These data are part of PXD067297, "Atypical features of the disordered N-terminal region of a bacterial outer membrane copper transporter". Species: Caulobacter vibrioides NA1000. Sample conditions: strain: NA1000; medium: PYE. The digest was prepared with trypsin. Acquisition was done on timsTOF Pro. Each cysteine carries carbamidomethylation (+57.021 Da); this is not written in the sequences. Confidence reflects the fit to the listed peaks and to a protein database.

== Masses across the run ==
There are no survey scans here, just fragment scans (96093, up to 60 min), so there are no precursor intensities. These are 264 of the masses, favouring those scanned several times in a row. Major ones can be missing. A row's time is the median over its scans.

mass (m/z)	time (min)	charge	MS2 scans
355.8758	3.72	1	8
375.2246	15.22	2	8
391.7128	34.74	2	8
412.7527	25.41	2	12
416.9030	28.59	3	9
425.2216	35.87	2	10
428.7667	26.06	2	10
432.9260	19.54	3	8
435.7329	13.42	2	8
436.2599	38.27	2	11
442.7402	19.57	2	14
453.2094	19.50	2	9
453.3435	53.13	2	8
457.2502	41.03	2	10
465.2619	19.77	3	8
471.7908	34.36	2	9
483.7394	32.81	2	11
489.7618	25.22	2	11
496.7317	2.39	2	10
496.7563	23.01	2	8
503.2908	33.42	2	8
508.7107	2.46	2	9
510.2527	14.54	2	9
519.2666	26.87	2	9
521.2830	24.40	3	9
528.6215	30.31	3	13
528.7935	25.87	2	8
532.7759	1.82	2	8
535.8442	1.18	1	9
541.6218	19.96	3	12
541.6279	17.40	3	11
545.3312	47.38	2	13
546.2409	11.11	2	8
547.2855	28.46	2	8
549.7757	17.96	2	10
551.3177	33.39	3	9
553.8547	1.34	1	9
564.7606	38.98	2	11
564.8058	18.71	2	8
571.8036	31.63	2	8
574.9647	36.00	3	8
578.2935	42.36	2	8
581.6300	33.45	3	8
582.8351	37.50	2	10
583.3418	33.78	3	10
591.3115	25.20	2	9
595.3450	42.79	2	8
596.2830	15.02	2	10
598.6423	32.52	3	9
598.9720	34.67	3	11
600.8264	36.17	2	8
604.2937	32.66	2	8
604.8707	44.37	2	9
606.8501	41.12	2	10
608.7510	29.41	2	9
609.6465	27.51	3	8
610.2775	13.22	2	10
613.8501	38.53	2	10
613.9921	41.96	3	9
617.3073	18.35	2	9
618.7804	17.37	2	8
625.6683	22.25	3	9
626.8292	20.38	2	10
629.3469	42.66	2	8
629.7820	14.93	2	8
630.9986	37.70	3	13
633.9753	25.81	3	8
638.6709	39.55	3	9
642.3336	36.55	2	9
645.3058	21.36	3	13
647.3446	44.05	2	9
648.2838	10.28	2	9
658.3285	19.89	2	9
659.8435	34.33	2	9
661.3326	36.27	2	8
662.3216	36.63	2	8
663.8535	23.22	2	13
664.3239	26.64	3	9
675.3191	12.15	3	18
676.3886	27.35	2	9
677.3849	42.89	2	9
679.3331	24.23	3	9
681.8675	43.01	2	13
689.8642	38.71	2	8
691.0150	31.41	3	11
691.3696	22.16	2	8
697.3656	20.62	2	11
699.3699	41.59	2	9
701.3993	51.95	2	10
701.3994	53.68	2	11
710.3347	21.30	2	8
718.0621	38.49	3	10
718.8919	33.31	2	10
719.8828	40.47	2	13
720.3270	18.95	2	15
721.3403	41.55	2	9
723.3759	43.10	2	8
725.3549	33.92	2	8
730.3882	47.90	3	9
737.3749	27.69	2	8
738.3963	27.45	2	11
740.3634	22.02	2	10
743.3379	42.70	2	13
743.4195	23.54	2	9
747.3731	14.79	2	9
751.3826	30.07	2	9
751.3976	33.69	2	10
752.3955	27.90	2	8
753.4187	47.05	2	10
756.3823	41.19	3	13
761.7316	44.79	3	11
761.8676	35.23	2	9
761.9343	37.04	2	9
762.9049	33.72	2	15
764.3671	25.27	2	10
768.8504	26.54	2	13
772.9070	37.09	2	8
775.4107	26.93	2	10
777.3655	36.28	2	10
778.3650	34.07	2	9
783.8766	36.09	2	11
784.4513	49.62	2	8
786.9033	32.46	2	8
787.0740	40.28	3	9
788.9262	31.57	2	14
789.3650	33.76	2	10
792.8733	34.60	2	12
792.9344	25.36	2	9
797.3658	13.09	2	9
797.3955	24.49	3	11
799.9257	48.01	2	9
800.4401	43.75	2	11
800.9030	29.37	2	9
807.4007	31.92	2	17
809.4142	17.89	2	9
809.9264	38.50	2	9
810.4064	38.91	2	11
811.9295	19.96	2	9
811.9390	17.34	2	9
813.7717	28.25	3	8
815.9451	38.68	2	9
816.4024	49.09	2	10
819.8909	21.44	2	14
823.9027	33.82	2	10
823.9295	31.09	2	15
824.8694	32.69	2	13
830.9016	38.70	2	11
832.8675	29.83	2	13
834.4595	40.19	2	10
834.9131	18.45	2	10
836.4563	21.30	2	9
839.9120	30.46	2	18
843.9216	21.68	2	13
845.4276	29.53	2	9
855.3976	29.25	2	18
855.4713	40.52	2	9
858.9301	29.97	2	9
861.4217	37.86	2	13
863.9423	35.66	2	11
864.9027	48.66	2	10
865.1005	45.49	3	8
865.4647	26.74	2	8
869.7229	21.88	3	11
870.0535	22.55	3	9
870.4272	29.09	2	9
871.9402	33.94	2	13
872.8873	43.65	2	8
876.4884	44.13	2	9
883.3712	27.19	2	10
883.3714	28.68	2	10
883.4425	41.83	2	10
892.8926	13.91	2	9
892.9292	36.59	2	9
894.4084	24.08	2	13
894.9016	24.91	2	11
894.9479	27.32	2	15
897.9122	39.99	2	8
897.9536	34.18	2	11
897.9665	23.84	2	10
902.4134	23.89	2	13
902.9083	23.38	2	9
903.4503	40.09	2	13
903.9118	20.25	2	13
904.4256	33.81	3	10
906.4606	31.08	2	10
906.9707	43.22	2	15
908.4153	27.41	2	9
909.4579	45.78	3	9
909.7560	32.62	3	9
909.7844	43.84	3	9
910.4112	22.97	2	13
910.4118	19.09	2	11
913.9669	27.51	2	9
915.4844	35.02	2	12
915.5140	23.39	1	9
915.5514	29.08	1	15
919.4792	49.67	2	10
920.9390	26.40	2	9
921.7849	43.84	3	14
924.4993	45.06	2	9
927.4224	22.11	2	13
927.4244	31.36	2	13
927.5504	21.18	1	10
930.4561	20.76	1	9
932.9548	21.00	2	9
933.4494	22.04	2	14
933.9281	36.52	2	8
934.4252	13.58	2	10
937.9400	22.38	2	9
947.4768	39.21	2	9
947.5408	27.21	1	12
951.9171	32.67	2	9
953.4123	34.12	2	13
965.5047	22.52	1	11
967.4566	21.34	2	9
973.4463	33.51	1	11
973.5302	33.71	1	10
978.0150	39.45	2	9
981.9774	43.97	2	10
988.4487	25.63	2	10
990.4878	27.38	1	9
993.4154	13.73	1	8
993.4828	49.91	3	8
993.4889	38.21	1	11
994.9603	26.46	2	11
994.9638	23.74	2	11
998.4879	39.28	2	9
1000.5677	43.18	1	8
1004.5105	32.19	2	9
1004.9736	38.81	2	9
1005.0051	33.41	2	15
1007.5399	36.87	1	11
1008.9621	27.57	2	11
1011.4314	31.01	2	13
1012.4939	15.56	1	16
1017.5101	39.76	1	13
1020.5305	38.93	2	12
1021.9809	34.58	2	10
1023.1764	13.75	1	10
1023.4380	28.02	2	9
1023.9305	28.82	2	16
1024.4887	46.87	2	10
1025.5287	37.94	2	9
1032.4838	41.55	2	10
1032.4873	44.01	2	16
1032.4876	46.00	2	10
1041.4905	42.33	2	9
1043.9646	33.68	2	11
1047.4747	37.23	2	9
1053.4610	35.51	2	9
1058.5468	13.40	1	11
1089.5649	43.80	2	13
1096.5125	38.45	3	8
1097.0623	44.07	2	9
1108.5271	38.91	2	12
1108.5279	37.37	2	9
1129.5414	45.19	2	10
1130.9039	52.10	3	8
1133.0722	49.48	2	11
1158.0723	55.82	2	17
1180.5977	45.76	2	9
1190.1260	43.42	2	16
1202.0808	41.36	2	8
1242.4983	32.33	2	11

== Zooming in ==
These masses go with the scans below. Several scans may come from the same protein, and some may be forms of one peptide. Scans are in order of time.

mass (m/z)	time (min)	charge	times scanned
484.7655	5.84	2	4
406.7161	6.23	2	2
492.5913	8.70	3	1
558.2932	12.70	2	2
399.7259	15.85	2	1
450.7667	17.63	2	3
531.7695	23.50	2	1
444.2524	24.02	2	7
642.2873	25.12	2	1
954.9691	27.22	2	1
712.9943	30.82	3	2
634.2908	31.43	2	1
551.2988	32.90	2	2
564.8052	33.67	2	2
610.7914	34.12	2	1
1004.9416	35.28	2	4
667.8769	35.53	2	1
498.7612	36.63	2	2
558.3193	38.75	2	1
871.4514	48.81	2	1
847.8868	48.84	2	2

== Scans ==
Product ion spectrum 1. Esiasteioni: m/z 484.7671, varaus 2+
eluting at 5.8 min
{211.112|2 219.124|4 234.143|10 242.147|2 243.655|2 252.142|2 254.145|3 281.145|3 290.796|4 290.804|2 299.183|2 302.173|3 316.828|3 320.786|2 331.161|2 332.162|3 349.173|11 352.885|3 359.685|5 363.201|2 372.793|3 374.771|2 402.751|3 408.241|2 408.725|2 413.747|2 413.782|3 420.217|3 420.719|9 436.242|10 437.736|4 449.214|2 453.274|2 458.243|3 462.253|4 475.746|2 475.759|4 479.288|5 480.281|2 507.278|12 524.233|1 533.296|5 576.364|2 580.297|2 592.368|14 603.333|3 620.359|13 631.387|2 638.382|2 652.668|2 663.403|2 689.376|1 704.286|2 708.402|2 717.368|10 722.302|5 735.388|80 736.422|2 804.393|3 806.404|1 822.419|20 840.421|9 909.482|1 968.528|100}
Plausible peptides:
1. RAAHALDSK 99%
From: Acyl-CoA dehydrogenase, short-chain specific (CCNA_01412, A0A0H3C6G8)
Fragment annotation: y2 at 234.143; b5++ at 254.145; b3 at 299.183; b6-NH3++ at 302.173; y3-H2O at 331.161; y3 at 349.173; b7-NH3++ at 359.685; b4 at 436.242; y4 at 462.253; precursor-H2O++ at 475.759; b5 at 507.278; y5 at 533.296; a6 at 592.368; b6-NH3 at 603.333; b6 at 620.359; b7-H2O at 717.368; b7 at 735.388; b8 at 822.419; precursor at 968.528

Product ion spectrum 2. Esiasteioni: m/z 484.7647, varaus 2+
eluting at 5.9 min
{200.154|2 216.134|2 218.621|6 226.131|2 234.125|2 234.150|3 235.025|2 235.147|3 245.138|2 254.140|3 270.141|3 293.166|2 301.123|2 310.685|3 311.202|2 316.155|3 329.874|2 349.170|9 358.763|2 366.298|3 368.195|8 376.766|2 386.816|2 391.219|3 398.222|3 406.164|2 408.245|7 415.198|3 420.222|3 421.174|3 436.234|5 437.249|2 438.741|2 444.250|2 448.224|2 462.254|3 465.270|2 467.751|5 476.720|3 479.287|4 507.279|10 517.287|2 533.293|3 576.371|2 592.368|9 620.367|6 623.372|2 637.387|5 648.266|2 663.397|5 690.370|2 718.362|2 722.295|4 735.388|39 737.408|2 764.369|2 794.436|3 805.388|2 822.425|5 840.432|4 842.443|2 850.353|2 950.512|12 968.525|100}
Same precursor as scan 1 and at about the same time. The peaks in common include that scan's b5, b5++, b6, b7, b8, y3, y4 and y5.
Plausible peptides:
1. RAAHALDSK 99%
From: Acyl-CoA dehydrogenase, short-chain specific (CCNA_01412, A0A0H3C6G8)
Fragment annotation: a2 at 200.154; y2-H2O at 216.134; b4++ at 218.621; b5-H2O++ at 245.138; b5++ at 254.140; b6++ at 310.685; y3 at 349.170; b7++ at 368.195; a4 at 408.245; b4 at 436.234; y4-H2O at 444.250; y4 at 462.254; b5 at 507.279; y5 at 533.293; a6 at 592.368; b6 at 620.367; b7-NH3 at 718.362; b7 at 735.388; b8-NH3 at 805.388; b8 at 822.425; precursor at 968.525

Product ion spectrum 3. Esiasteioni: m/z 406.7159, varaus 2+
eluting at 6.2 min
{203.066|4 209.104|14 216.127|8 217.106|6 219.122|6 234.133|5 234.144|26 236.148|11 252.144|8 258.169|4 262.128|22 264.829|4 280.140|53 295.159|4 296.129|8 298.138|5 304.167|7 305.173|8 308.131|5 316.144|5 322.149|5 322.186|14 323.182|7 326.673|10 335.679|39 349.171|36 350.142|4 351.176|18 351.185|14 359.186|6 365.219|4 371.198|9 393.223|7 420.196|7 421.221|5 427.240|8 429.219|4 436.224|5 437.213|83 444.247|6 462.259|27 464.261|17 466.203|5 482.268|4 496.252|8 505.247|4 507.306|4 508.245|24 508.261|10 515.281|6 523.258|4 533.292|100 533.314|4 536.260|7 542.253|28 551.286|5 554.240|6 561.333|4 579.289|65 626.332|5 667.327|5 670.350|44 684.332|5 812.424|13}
Relative to scan 2, the neutral mass is about 156.10 Da lighter. Shared peaks include scan 2's y3, y4 and y5. Moved by the same mass: that scan's b4 to 280.140 (b3 here), b5 to 351.176 (b4 here), b6 to 464.261 (b5 here), b7 to 579.289 (b6 here).
Plausible peptides:
1. AAHALDSK 99%
From: Acyl-CoA dehydrogenase, short-chain specific (CCNA_01412, A0A0H3C6G8)
Fragment annotation: int. DS at 203.066; int. AH at 209.104; y2 at 234.144; a3 at 252.144; b3-H2O at 262.128; b3 at 280.140; int. HAL at 322.186; a4 at 323.182; y6-H2O++ at 326.673; y6++ at 335.679; y3 at 349.171; b4 at 351.176; y7++ at 371.198; int. AHAL at 393.223; int. HALD at 437.213; y4-H2O at 444.247; y4 at 462.259; b5 at 464.261; y5-H2O at 515.281; y5 at 533.292; b6 at 579.289; y6 at 670.350; precursor at 812.424

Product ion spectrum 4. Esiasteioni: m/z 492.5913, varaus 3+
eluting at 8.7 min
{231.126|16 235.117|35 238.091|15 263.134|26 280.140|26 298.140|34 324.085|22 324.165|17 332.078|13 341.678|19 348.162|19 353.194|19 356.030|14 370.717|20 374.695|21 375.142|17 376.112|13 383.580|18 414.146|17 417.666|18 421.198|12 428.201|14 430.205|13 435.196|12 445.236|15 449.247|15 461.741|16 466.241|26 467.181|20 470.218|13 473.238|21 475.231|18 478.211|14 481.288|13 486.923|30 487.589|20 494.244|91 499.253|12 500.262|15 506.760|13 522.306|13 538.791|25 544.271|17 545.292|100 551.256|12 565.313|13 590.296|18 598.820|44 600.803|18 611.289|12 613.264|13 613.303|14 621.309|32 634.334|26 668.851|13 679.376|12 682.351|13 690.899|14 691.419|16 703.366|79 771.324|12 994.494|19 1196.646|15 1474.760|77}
Plausible peptides:
1. AAHALDSKHPEATK 90%
From: Acyl-CoA dehydrogenase, short-chain specific (CCNA_01412, A0A0H3C6G8)
Fragment annotation: b3 at 280.140; int. PEA at 298.140; y6++ at 341.678; int. SKH at 353.194; y12+++ at 445.236; y8++ at 449.247; b9++ at 466.241; precursor-NH3+++ at 486.923; y9++ at 506.760; y5 at 545.292; y11-NH3++ at 590.296; y11++ at 598.820; y6 at 682.351; y9-H2O at 994.494; y11 at 1196.646

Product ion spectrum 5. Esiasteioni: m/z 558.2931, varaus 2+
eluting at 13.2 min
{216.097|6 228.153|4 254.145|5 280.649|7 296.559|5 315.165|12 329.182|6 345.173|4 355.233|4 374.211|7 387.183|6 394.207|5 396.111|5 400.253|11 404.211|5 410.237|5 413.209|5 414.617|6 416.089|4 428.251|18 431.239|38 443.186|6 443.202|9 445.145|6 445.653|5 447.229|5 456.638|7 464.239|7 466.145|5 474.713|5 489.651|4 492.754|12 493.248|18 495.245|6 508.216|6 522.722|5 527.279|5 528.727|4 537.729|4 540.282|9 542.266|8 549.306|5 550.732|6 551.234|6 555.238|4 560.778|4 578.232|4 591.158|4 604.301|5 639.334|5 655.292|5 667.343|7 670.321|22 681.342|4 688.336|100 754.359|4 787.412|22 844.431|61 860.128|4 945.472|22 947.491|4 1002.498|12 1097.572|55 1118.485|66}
Plausible peptides:
1. IGTGVEQGGAAR 99%
From: DNA replication and repair protein RecF (recF, B8GXP9)
Fragment annotation: int. GTG at 216.097; int. GTGV at 315.165; b4 at 329.182; y4 at 374.211; y8++ at 394.207; a5 at 400.253; b5-H2O at 410.237; b5 at 428.251; y5 at 431.239; y10-H2O++ at 464.239; y11-H2O++ at 492.754; y11-NH3++ at 493.248; y6-NH3 at 542.266; b7-H2O at 667.343; y7-H2O at 670.321; y7 at 688.336; y8 at 787.412; y9 at 844.431; y10 at 945.472; y11 at 1002.498

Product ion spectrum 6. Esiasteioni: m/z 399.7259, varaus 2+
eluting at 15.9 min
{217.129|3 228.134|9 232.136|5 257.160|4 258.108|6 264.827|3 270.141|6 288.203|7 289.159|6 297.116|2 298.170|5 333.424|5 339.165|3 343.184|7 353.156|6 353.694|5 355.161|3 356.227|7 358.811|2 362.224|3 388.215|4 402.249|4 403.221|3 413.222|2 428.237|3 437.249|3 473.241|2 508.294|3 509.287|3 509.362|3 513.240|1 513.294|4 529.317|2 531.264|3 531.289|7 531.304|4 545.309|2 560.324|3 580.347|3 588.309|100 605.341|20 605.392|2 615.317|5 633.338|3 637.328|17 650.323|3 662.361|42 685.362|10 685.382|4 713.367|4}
Plausible peptides:
1. LPGEAVGR 95%
From: DNA replication and repair protein RecF (recF, B8GXP9)
Fragment annotation: int. AVG at 228.134; int. GEA at 258.108; y7++ at 343.184; int. PGEA at 355.161; y4 at 402.249; y5 at 531.289; y6 at 588.309; y7 at 685.362

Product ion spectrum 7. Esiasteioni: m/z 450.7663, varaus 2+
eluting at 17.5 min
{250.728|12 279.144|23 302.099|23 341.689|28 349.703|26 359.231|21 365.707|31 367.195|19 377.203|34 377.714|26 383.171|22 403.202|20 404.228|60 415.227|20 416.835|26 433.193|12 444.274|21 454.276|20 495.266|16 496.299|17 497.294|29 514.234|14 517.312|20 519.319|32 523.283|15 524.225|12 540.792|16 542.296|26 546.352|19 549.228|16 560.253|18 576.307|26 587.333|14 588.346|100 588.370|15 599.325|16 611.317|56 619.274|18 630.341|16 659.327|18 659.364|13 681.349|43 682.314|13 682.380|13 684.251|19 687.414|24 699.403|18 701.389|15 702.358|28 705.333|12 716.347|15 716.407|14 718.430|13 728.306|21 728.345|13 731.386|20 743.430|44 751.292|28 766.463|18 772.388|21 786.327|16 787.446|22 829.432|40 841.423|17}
Plausible peptides:
1. LAQALASAR 99%
From: DNA replication and repair protein RecF (recF, B8GXP9)
Fragment annotation: y7-H2O++ at 349.703; b4-NH3 at 367.195; y4 at 404.228; y5 at 517.312; y6 at 588.346; y7 at 716.407; y8 at 787.446

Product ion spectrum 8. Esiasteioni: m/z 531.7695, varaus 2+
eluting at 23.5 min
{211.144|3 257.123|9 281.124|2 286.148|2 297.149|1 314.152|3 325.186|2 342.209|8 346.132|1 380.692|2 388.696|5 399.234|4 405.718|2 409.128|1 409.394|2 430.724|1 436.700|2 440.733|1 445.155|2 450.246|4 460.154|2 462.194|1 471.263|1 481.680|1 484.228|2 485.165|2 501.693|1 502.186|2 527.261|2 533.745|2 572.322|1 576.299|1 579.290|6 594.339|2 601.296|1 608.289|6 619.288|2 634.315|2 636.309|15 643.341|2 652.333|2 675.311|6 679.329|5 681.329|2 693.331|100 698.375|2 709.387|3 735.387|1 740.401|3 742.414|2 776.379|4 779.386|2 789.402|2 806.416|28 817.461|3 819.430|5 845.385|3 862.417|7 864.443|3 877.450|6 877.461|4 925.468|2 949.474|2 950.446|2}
Plausible peptides:
1. GGAAIGGEFAGR 99%
From: Dihydroorotase (CCNA_02526, A0A0H3CAV9)
Fragment annotation: b4 at 257.123; y3-NH3 at 286.148; y4 at 450.246; y5 at 579.290; y6-NH3 at 619.288; y6 at 636.309; y7 at 693.331; y8 at 806.416; y9 at 877.450

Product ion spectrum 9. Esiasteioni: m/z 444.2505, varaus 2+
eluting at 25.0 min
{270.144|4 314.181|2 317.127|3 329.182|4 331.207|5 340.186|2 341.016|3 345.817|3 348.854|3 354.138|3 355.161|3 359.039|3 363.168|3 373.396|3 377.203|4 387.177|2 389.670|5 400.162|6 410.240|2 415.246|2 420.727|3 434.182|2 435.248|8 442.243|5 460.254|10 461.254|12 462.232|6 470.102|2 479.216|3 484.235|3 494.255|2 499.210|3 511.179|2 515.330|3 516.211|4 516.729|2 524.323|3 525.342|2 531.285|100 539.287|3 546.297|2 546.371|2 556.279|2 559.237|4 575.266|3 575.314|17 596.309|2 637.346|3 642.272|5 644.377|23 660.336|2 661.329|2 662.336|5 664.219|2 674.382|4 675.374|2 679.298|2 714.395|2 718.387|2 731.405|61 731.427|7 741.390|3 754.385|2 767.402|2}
Plausible peptides:
1. GVSLAEVGR 99%
From: DNA replication and repair protein RecF (recF, B8GXP9)
Fragment annotation: y3-NH3 at 314.181; y3 at 331.207; b5-H2O at 410.240; precursor-H2O++ at 435.248; y4-H2O at 442.243; y4 at 460.254; y5 at 531.285; b6-H2O at 539.287; y6 at 644.377; y7 at 731.405

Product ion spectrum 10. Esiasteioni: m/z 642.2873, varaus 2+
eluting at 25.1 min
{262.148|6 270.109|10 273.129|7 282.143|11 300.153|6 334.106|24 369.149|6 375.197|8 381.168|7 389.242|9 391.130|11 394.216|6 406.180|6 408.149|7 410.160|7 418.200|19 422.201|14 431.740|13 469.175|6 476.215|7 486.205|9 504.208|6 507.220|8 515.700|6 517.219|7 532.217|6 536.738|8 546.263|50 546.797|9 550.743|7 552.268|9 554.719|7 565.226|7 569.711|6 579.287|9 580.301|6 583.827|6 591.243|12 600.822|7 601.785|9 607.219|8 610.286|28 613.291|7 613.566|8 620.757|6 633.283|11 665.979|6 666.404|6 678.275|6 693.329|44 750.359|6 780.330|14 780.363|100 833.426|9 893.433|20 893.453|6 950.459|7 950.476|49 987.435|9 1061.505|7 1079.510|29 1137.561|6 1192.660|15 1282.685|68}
Plausible peptides:
1. GM[Oxidation]EGLSFGANER 99%
From: Acyl-CoA dehydrogenase, short-chain specific (CCNA_01412, A0A0H3C6G8)
Fragment annotation: b3-CH4SO at 270.109; int. EGL-H2O at 282.143; int. EGL at 300.153; b3 at 334.106; b4 at 391.130; y3 at 418.200; a5 at 476.215; b5-H2O at 486.205; b5 at 504.208; y5 at 546.263; b6 at 591.243; precursor-CH4SO++ at 610.286; precursor-H2O++ at 633.283; y6 at 693.329; y7 at 780.363; y8 at 893.453; y9 at 950.476; y10-H2O at 1061.505; y10 at 1079.510

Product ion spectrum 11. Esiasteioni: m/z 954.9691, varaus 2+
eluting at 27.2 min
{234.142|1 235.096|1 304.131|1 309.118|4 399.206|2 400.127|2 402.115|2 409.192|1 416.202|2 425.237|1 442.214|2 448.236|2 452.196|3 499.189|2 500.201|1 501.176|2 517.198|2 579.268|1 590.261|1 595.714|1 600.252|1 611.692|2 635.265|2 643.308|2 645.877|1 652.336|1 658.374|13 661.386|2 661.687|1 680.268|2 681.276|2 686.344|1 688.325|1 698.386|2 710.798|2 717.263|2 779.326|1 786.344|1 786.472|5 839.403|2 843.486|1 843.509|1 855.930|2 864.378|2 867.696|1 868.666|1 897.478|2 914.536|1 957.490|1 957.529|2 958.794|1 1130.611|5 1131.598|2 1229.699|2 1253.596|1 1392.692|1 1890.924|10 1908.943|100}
Plausible peptides:
1. EAGCVYVTDAGKPIVDSK 99%
From: Dihydroorotase (CCNA_02526, A0A0H3CAV9)
Fragment annotation: y2 at 234.142; b4-H2O at 400.127; y4 at 448.236; b5-H2O at 499.189; b5 at 517.198; y6 at 658.374; b6 at 680.268; b7 at 779.326; y7 at 786.472; y8 at 843.486; y9 at 914.536; y11 at 1130.611

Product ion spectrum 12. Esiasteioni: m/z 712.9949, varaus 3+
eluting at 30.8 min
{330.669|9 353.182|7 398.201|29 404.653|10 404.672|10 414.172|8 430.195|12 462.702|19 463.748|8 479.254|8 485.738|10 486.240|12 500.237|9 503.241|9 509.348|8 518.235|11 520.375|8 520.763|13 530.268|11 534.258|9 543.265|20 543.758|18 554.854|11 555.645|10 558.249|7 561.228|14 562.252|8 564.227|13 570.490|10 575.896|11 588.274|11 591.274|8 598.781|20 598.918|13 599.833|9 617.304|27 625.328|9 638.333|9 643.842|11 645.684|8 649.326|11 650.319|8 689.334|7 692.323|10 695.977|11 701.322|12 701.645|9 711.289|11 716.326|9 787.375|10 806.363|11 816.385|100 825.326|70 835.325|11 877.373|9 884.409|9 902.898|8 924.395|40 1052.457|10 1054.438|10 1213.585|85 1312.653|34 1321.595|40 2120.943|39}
Plausible peptides:
1. KMGWNAQPTAQVNFDNCR 90%
From: Acyl-CoA dehydrogenase, short-chain specific (CCNA_01412, A0A0H3C6G8)
Fragment annotation: int. AQPT at 398.201; y6-NH3++ at 404.653; y7++ at 462.702; b4 at 503.241; b10-H2O++ at 534.258; b10++ at 543.265; y9++ at 562.252; y4 at 564.227; b11-NH3++ at 598.781; y5 at 711.289; y12-H2O++ at 716.326; b14++ at 787.375; b7 at 816.385; y6 at 825.326; y7 at 924.395; y8 at 1052.457; b11 at 1213.585; b12 at 1312.653; y11 at 1321.595

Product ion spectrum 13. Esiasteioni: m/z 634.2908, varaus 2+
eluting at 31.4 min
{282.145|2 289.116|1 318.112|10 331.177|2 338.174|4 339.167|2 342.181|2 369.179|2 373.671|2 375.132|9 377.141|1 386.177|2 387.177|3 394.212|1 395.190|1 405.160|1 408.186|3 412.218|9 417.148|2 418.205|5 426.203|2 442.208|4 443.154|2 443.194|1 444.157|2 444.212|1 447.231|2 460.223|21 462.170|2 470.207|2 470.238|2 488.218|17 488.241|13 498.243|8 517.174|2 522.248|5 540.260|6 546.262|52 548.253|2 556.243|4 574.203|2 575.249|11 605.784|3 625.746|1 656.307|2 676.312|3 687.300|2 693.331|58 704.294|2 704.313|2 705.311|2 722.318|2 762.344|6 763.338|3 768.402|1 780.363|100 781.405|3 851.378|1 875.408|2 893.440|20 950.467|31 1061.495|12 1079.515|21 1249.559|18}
Compared with scan 10, the neutral mass is about 15.99 Da lighter. Shared peaks include that scan's y3, y5, y6, y7, y8, y9 and y10. Shifted by that mass: scan 10's b3 to 318.112, b4 to 375.132, b5 to 488.218, b6 to 575.249.
Plausible peptides:
1. GMEGLSFGANER 99%
From: Acyl-CoA dehydrogenase, short-chain specific (CCNA_01412, A0A0H3C6G8)
Fragment annotation: b3 at 318.112; b4 at 375.132; y3 at 418.205; y8++ at 447.231; a5 at 460.223; b5-H2O at 470.207; b5 at 488.218; y10++ at 540.260; y5 at 546.262; b6 at 575.249; y11++ at 605.784; y6-NH3 at 676.312; y6 at 693.331; b7-H2O at 704.313; b7 at 722.318; y7-H2O at 762.344; y7-NH3 at 763.338; y7 at 780.363; y8 at 893.440; y9 at 950.467; y10-H2O at 1061.495; y10 at 1079.515

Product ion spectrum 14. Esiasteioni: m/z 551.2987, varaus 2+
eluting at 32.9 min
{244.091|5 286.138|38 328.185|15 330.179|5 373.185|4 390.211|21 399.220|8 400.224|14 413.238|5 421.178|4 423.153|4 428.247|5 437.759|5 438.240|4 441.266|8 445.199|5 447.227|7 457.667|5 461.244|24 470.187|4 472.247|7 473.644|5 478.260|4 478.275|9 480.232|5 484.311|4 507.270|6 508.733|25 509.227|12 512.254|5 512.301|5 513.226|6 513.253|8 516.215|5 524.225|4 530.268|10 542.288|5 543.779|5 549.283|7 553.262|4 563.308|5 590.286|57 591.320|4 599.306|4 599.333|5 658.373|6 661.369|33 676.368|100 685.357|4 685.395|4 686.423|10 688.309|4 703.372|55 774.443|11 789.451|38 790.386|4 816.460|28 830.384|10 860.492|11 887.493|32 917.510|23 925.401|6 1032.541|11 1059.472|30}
Plausible peptides:
1. DVALLEATGGR 99%
From: Dihydroorotase (CCNA_02526, A0A0H3CAV9)
Fragment annotation: b3 at 286.138; y4-NH3 at 373.185; y4 at 390.211; b4 at 399.220; y8-NH3++ at 400.224; y5 at 461.244; a5 at 484.311; b5 at 512.301; precursor-H2O++ at 542.288; y6 at 590.286; y7-H2O at 685.357; y7 at 703.372; y8 at 816.460; y9 at 887.493
Likely co-fragmented peptide: ADGALPTMSLK, 2+, precursor 552.29. Ions: b3 at 244.091; y6 at 676.368; y7 at 789.451; y8 at 860.492; y9 at 917.510; y10 at 1032.541

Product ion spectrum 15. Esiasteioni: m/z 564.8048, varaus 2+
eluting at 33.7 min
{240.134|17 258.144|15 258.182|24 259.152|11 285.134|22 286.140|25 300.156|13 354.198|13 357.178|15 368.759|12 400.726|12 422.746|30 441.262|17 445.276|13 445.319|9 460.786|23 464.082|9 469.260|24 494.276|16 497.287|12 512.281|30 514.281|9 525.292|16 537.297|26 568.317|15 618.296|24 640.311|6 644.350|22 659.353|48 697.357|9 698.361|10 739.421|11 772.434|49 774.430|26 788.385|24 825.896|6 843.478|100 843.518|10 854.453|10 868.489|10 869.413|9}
Plausible peptides:
1. GDLAIFHVEK 90%
From: DNA replication and repair protein RecF (recF, B8GXP9)
Fragment annotation: a3 at 258.144; b3 at 286.140; int. DLA at 300.156; b4 at 357.178; int. AIFH at 469.260; y4-H2O at 494.276; int. IFHV at 497.287; y4 at 512.281; y5 at 659.353; y6 at 772.434; y7 at 843.478

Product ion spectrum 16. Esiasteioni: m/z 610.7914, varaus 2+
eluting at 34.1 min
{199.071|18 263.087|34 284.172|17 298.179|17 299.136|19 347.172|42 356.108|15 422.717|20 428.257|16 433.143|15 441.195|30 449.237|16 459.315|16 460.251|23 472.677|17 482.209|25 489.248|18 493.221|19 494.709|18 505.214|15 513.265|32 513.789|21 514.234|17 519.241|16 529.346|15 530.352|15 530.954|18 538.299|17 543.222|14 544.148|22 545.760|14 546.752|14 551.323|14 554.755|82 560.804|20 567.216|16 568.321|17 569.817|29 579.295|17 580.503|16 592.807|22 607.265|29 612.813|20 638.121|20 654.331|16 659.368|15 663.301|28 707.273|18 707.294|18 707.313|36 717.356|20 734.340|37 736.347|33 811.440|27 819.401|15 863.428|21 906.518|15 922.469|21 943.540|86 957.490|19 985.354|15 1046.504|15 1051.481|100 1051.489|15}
Plausible peptides:
1. VGDAGLTTLEDE via the M+1 peak 40%
From: DNA replication and repair protein RecF (recF, B8GXP9), if the peptide is right
Fragment annotation: y2 at 263.087; y4 at 505.214; b6 at 513.265; y6 at 707.313; b10 at 957.490

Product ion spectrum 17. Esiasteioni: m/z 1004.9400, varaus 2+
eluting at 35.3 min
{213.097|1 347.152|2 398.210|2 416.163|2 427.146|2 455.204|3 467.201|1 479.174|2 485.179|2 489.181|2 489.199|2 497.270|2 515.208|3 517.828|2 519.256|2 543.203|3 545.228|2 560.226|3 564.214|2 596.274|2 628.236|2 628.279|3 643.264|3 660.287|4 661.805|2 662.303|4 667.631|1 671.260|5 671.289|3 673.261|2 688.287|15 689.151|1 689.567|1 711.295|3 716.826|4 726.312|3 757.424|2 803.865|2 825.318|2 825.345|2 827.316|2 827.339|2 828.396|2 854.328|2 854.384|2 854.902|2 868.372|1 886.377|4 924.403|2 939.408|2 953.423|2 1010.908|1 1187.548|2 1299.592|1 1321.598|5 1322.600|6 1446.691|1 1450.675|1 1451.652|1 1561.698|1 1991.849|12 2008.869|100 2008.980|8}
Relative to scan 12, this peptide measures about 128.10 Da lighter. Recurring here: that scan's y4, y5, y6, y7 and y11. Moved by the same mass: that scan's b7 to 688.287 (b6 here).
Plausible peptides:
1. MGWNAQPTAQVNFDNCR 99%
From: Acyl-CoA dehydrogenase, short-chain specific (CCNA_01412, A0A0H3C6G8)
Fragment annotation: a3 at 347.152; b4 at 489.199; b5-NH3 at 543.203; b5 at 560.226; y4 at 564.214; a6 at 660.287; b6-NH3 at 671.260; b6 at 688.287; y5 at 711.295; y12-NH3++ at 716.826; y6 at 825.318; b8-H2O at 868.372; b8 at 886.377; y7 at 924.403; y16++ at 939.408; y11 at 1321.598; y11 M+1 at 1322.600; precursor at 2008.869

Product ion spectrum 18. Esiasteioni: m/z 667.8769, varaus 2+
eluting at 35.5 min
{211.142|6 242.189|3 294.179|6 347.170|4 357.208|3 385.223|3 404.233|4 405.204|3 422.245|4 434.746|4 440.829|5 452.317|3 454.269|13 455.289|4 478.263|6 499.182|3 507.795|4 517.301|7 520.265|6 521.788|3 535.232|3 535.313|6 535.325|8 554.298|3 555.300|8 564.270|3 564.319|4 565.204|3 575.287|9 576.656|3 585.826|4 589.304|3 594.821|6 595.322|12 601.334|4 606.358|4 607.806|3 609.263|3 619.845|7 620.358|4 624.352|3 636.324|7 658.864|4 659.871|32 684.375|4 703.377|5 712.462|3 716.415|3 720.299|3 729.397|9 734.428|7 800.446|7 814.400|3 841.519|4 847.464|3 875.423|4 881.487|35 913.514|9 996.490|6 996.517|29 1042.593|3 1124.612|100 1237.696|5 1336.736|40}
Plausible peptides:
1. PLKDFQALQFK 99%
From: Acyl-CoA dehydrogenase, short-chain specific (CCNA_01412, A0A0H3C6G8)
Fragment annotation: b2 at 211.142; y2 at 294.179; int. FQA at 347.170; y3-H2O at 404.233; y3 at 422.245; b4 at 454.269; y4 at 535.325; y9-NH3++ at 554.298; b10-H2O++ at 585.826; b10++ at 594.821; b5 at 601.334; y5 at 606.358; precursor-H2O++ at 658.864; b6 at 729.397; y6 at 734.428; y7 at 881.487; b8 at 913.514; y8 at 996.517; y9 at 1124.612; y10 at 1237.696

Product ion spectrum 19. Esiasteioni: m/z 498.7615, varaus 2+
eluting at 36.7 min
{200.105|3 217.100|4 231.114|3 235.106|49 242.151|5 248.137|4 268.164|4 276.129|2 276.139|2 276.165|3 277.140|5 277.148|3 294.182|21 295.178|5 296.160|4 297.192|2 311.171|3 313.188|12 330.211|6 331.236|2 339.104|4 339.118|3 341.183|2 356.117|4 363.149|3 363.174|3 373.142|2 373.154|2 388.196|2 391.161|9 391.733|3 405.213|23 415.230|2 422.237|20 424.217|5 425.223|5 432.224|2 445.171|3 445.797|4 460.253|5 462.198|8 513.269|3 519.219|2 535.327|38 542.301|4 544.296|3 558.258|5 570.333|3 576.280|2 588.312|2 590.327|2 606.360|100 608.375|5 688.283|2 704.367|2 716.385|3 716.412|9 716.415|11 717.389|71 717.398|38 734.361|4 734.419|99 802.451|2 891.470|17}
Compared with scan 18, this peptide measures about 338.23 Da lighter. Recurring here: that scan's y2, y3, y4, y5 and y6. Shifted by that mass: that scan's b6 to 391.161 (b3 here).
Plausible peptides:
1. DFQALQFK 99%
From: Acyl-CoA dehydrogenase, short-chain specific (CCNA_01412, A0A0H3C6G8)
Fragment annotation: int. QA at 200.105; a2 at 235.106; int. LQ at 242.151; y4++ at 268.164; y2 at 294.182; int. QAL at 313.188; b3-H2O at 373.154; b3 at 391.161; y3-NH3 at 405.213; y3 at 422.237; b4-NH3 at 445.171; int. FQAL at 460.253; b4 at 462.198; y4 at 535.327; b5-NH3 at 558.258; y5 at 606.360; y6-NH3 at 717.389; y6 at 734.419

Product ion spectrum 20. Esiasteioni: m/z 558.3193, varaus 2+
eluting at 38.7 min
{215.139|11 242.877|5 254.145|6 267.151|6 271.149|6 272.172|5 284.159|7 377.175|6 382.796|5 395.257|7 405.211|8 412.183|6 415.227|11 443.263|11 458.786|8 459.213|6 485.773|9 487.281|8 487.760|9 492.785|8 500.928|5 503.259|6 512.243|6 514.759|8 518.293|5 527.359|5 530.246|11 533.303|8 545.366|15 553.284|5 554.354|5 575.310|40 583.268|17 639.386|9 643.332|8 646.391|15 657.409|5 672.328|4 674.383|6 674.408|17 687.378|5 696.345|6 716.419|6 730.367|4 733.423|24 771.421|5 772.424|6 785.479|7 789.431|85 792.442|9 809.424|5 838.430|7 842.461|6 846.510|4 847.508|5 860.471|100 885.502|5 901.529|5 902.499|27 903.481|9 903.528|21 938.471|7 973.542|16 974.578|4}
Plausible peptides:
1. AALADELTALK 99%
From: DNA replication and repair protein RecF (recF, B8GXP9)
Fragment annotation: y9++ at 487.281; y5-H2O at 527.359; y5 at 545.366; y6 at 674.408; y7-H2O at 771.421; y7 at 789.431; b9-H2O at 838.430; y8-H2O at 842.461; y8 at 860.471
Likely co-fragmented peptide: LVLDVGITER, 2+, precursor 557.83. Ions: y3 at 405.211; y4 at 518.293; y5 at 575.310; y6 at 674.383; y8 at 902.499

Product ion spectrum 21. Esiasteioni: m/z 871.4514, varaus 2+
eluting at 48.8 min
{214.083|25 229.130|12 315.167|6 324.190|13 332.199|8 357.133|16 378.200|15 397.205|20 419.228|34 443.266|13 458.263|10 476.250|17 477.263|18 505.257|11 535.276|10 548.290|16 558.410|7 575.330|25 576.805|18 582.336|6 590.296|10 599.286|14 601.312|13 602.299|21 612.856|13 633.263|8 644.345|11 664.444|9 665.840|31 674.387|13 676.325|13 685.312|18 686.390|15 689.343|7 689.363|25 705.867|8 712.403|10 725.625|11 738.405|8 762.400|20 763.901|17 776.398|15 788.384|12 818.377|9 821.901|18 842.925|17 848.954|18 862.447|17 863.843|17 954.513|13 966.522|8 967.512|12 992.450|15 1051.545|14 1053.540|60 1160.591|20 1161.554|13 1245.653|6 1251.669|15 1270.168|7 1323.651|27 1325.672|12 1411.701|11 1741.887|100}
Plausible peptides:
1. AFISGGGVSDIYVVMAR 99%
From: Acyl-CoA dehydrogenase, short-chain specific (CCNA_01412, A0A0H3C6G8)
Fragment annotation: y2-NH3 at 229.130; int. ISGG at 315.167; b3 at 332.199; b4 at 419.228; b5 at 476.250; y5 at 575.330; y10++ at 576.805; b7 at 590.296; b8 at 689.363; y14++ at 705.867; y6 at 738.405; y15++ at 762.400; b9 at 776.398; precursor-H2O++ at 862.447; y8 at 966.522; y9 at 1053.540; y13 at 1323.651

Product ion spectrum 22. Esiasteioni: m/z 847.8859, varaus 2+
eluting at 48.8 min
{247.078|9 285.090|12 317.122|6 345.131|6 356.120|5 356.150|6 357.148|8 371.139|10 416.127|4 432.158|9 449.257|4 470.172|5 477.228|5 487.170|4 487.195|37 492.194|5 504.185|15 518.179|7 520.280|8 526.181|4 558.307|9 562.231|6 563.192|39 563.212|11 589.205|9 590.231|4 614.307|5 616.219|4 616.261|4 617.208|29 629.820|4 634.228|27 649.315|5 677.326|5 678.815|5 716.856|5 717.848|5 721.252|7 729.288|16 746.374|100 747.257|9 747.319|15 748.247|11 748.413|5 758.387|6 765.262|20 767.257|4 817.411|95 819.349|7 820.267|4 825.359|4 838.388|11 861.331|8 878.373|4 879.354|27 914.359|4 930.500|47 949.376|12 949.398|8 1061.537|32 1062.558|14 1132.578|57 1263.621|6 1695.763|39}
Plausible peptides:
1. MDANMAMLAPEELMK 99%
From: Uncharacterized protein (CCNA_03873, A0A0H3CDE0)
Fragment annotation: b2 at 247.078; b4 at 432.158; y4 at 520.280; b5 at 563.192; b6-H2O at 616.219; b6-NH3 at 617.208; b6 at 634.228; y5 at 649.315; y6 at 746.374; b7-H2O at 747.257; b7-NH3 at 748.247; b7 at 765.262; y7 at 817.411; b8-NH3 at 861.331; b8 at 878.373; y8 at 930.500; b9 at 949.398; y9 at 1061.537; y10 at 1132.578; y11 at 1263.621

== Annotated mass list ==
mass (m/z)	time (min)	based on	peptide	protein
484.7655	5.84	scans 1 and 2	RAAHALDSK	Acyl-CoA dehydrogenase, short-chain specific (A0A0H3C6G8)
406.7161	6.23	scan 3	AAHALDSK	Acyl-CoA dehydrogenase, short-chain specific (A0A0H3C6G8)
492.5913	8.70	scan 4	AAHALDSKHPEATK	Acyl-CoA dehydrogenase, short-chain specific (A0A0H3C6G8)
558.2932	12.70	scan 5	IGTGVEQGGAAR	recF
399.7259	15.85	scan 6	LPGEAVGR	recF
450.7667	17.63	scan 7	LAQALASAR	recF
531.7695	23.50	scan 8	GGAAIGGEFAGR	Dihydroorotase (A0A0H3CAV9)
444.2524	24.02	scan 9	GVSLAEVGR	recF
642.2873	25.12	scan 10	GM[Oxidation]EGLSFGANER	Acyl-CoA dehydrogenase, short-chain specific (A0A0H3C6G8)
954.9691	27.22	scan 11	EAGCVYVTDAGKPIVDSK	Dihydroorotase (A0A0H3CAV9)
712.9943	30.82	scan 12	KMGWNAQPTAQVNFDNCR	Acyl-CoA dehydrogenase, short-chain specific (A0A0H3C6G8)
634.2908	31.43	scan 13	GMEGLSFGANER	Acyl-CoA dehydrogenase, short-chain specific (A0A0H3C6G8)
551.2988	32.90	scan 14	DVALLEATGGR	Dihydroorotase (A0A0H3CAV9)
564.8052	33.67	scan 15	GDLAIFHVEK	recF
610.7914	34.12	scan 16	VGDAGLTTLEDE via the M+1 peak (only a guess)	recF, if the peptide is right
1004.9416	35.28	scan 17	MGWNAQPTAQVNFDNCR	Acyl-CoA dehydrogenase, short-chain specific (A0A0H3C6G8)
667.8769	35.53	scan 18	PLKDFQALQFK	Acyl-CoA dehydrogenase, short-chain specific (A0A0H3C6G8)
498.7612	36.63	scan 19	DFQALQFK	Acyl-CoA dehydrogenase, short-chain specific (A0A0H3C6G8)
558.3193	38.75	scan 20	AALADELTALK	recF
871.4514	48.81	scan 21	AFISGGGVSDIYVVMAR	Acyl-CoA dehydrogenase, short-chain specific (A0A0H3C6G8)
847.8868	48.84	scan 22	MDANMAMLAPEELMK	Uncharacterized protein (A0A0H3CDE0)

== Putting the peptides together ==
- Scans 1, 2, 3, 4, 10, 12, 13, 17, 18, 19 and 21: 9 peptides of Acyl-CoA dehydrogenase, short-chain specific (CCNA_01412, A0A0H3C6G8). These scans cover residues 156-172, 189-218, 274-284 and 301-315 of its 381 residues.
- Scans 5, 6, 7, 9, 15 and 20: 6 peptides of DNA replication and repair protein RecF (recF, B8GXP9). These scans cover residues 57-65, 67-74, 92-103, 255-263, 279-288 and 341-351 of its 387 residues. Scan 16 may belong here too.
- Scans 8, 11 and 14: 3 peptides of Dihydroorotase (CCNA_02526, A0A0H3CAV9). These scans cover residues 151-168, 196-207 and 225-235 of its 433 residues.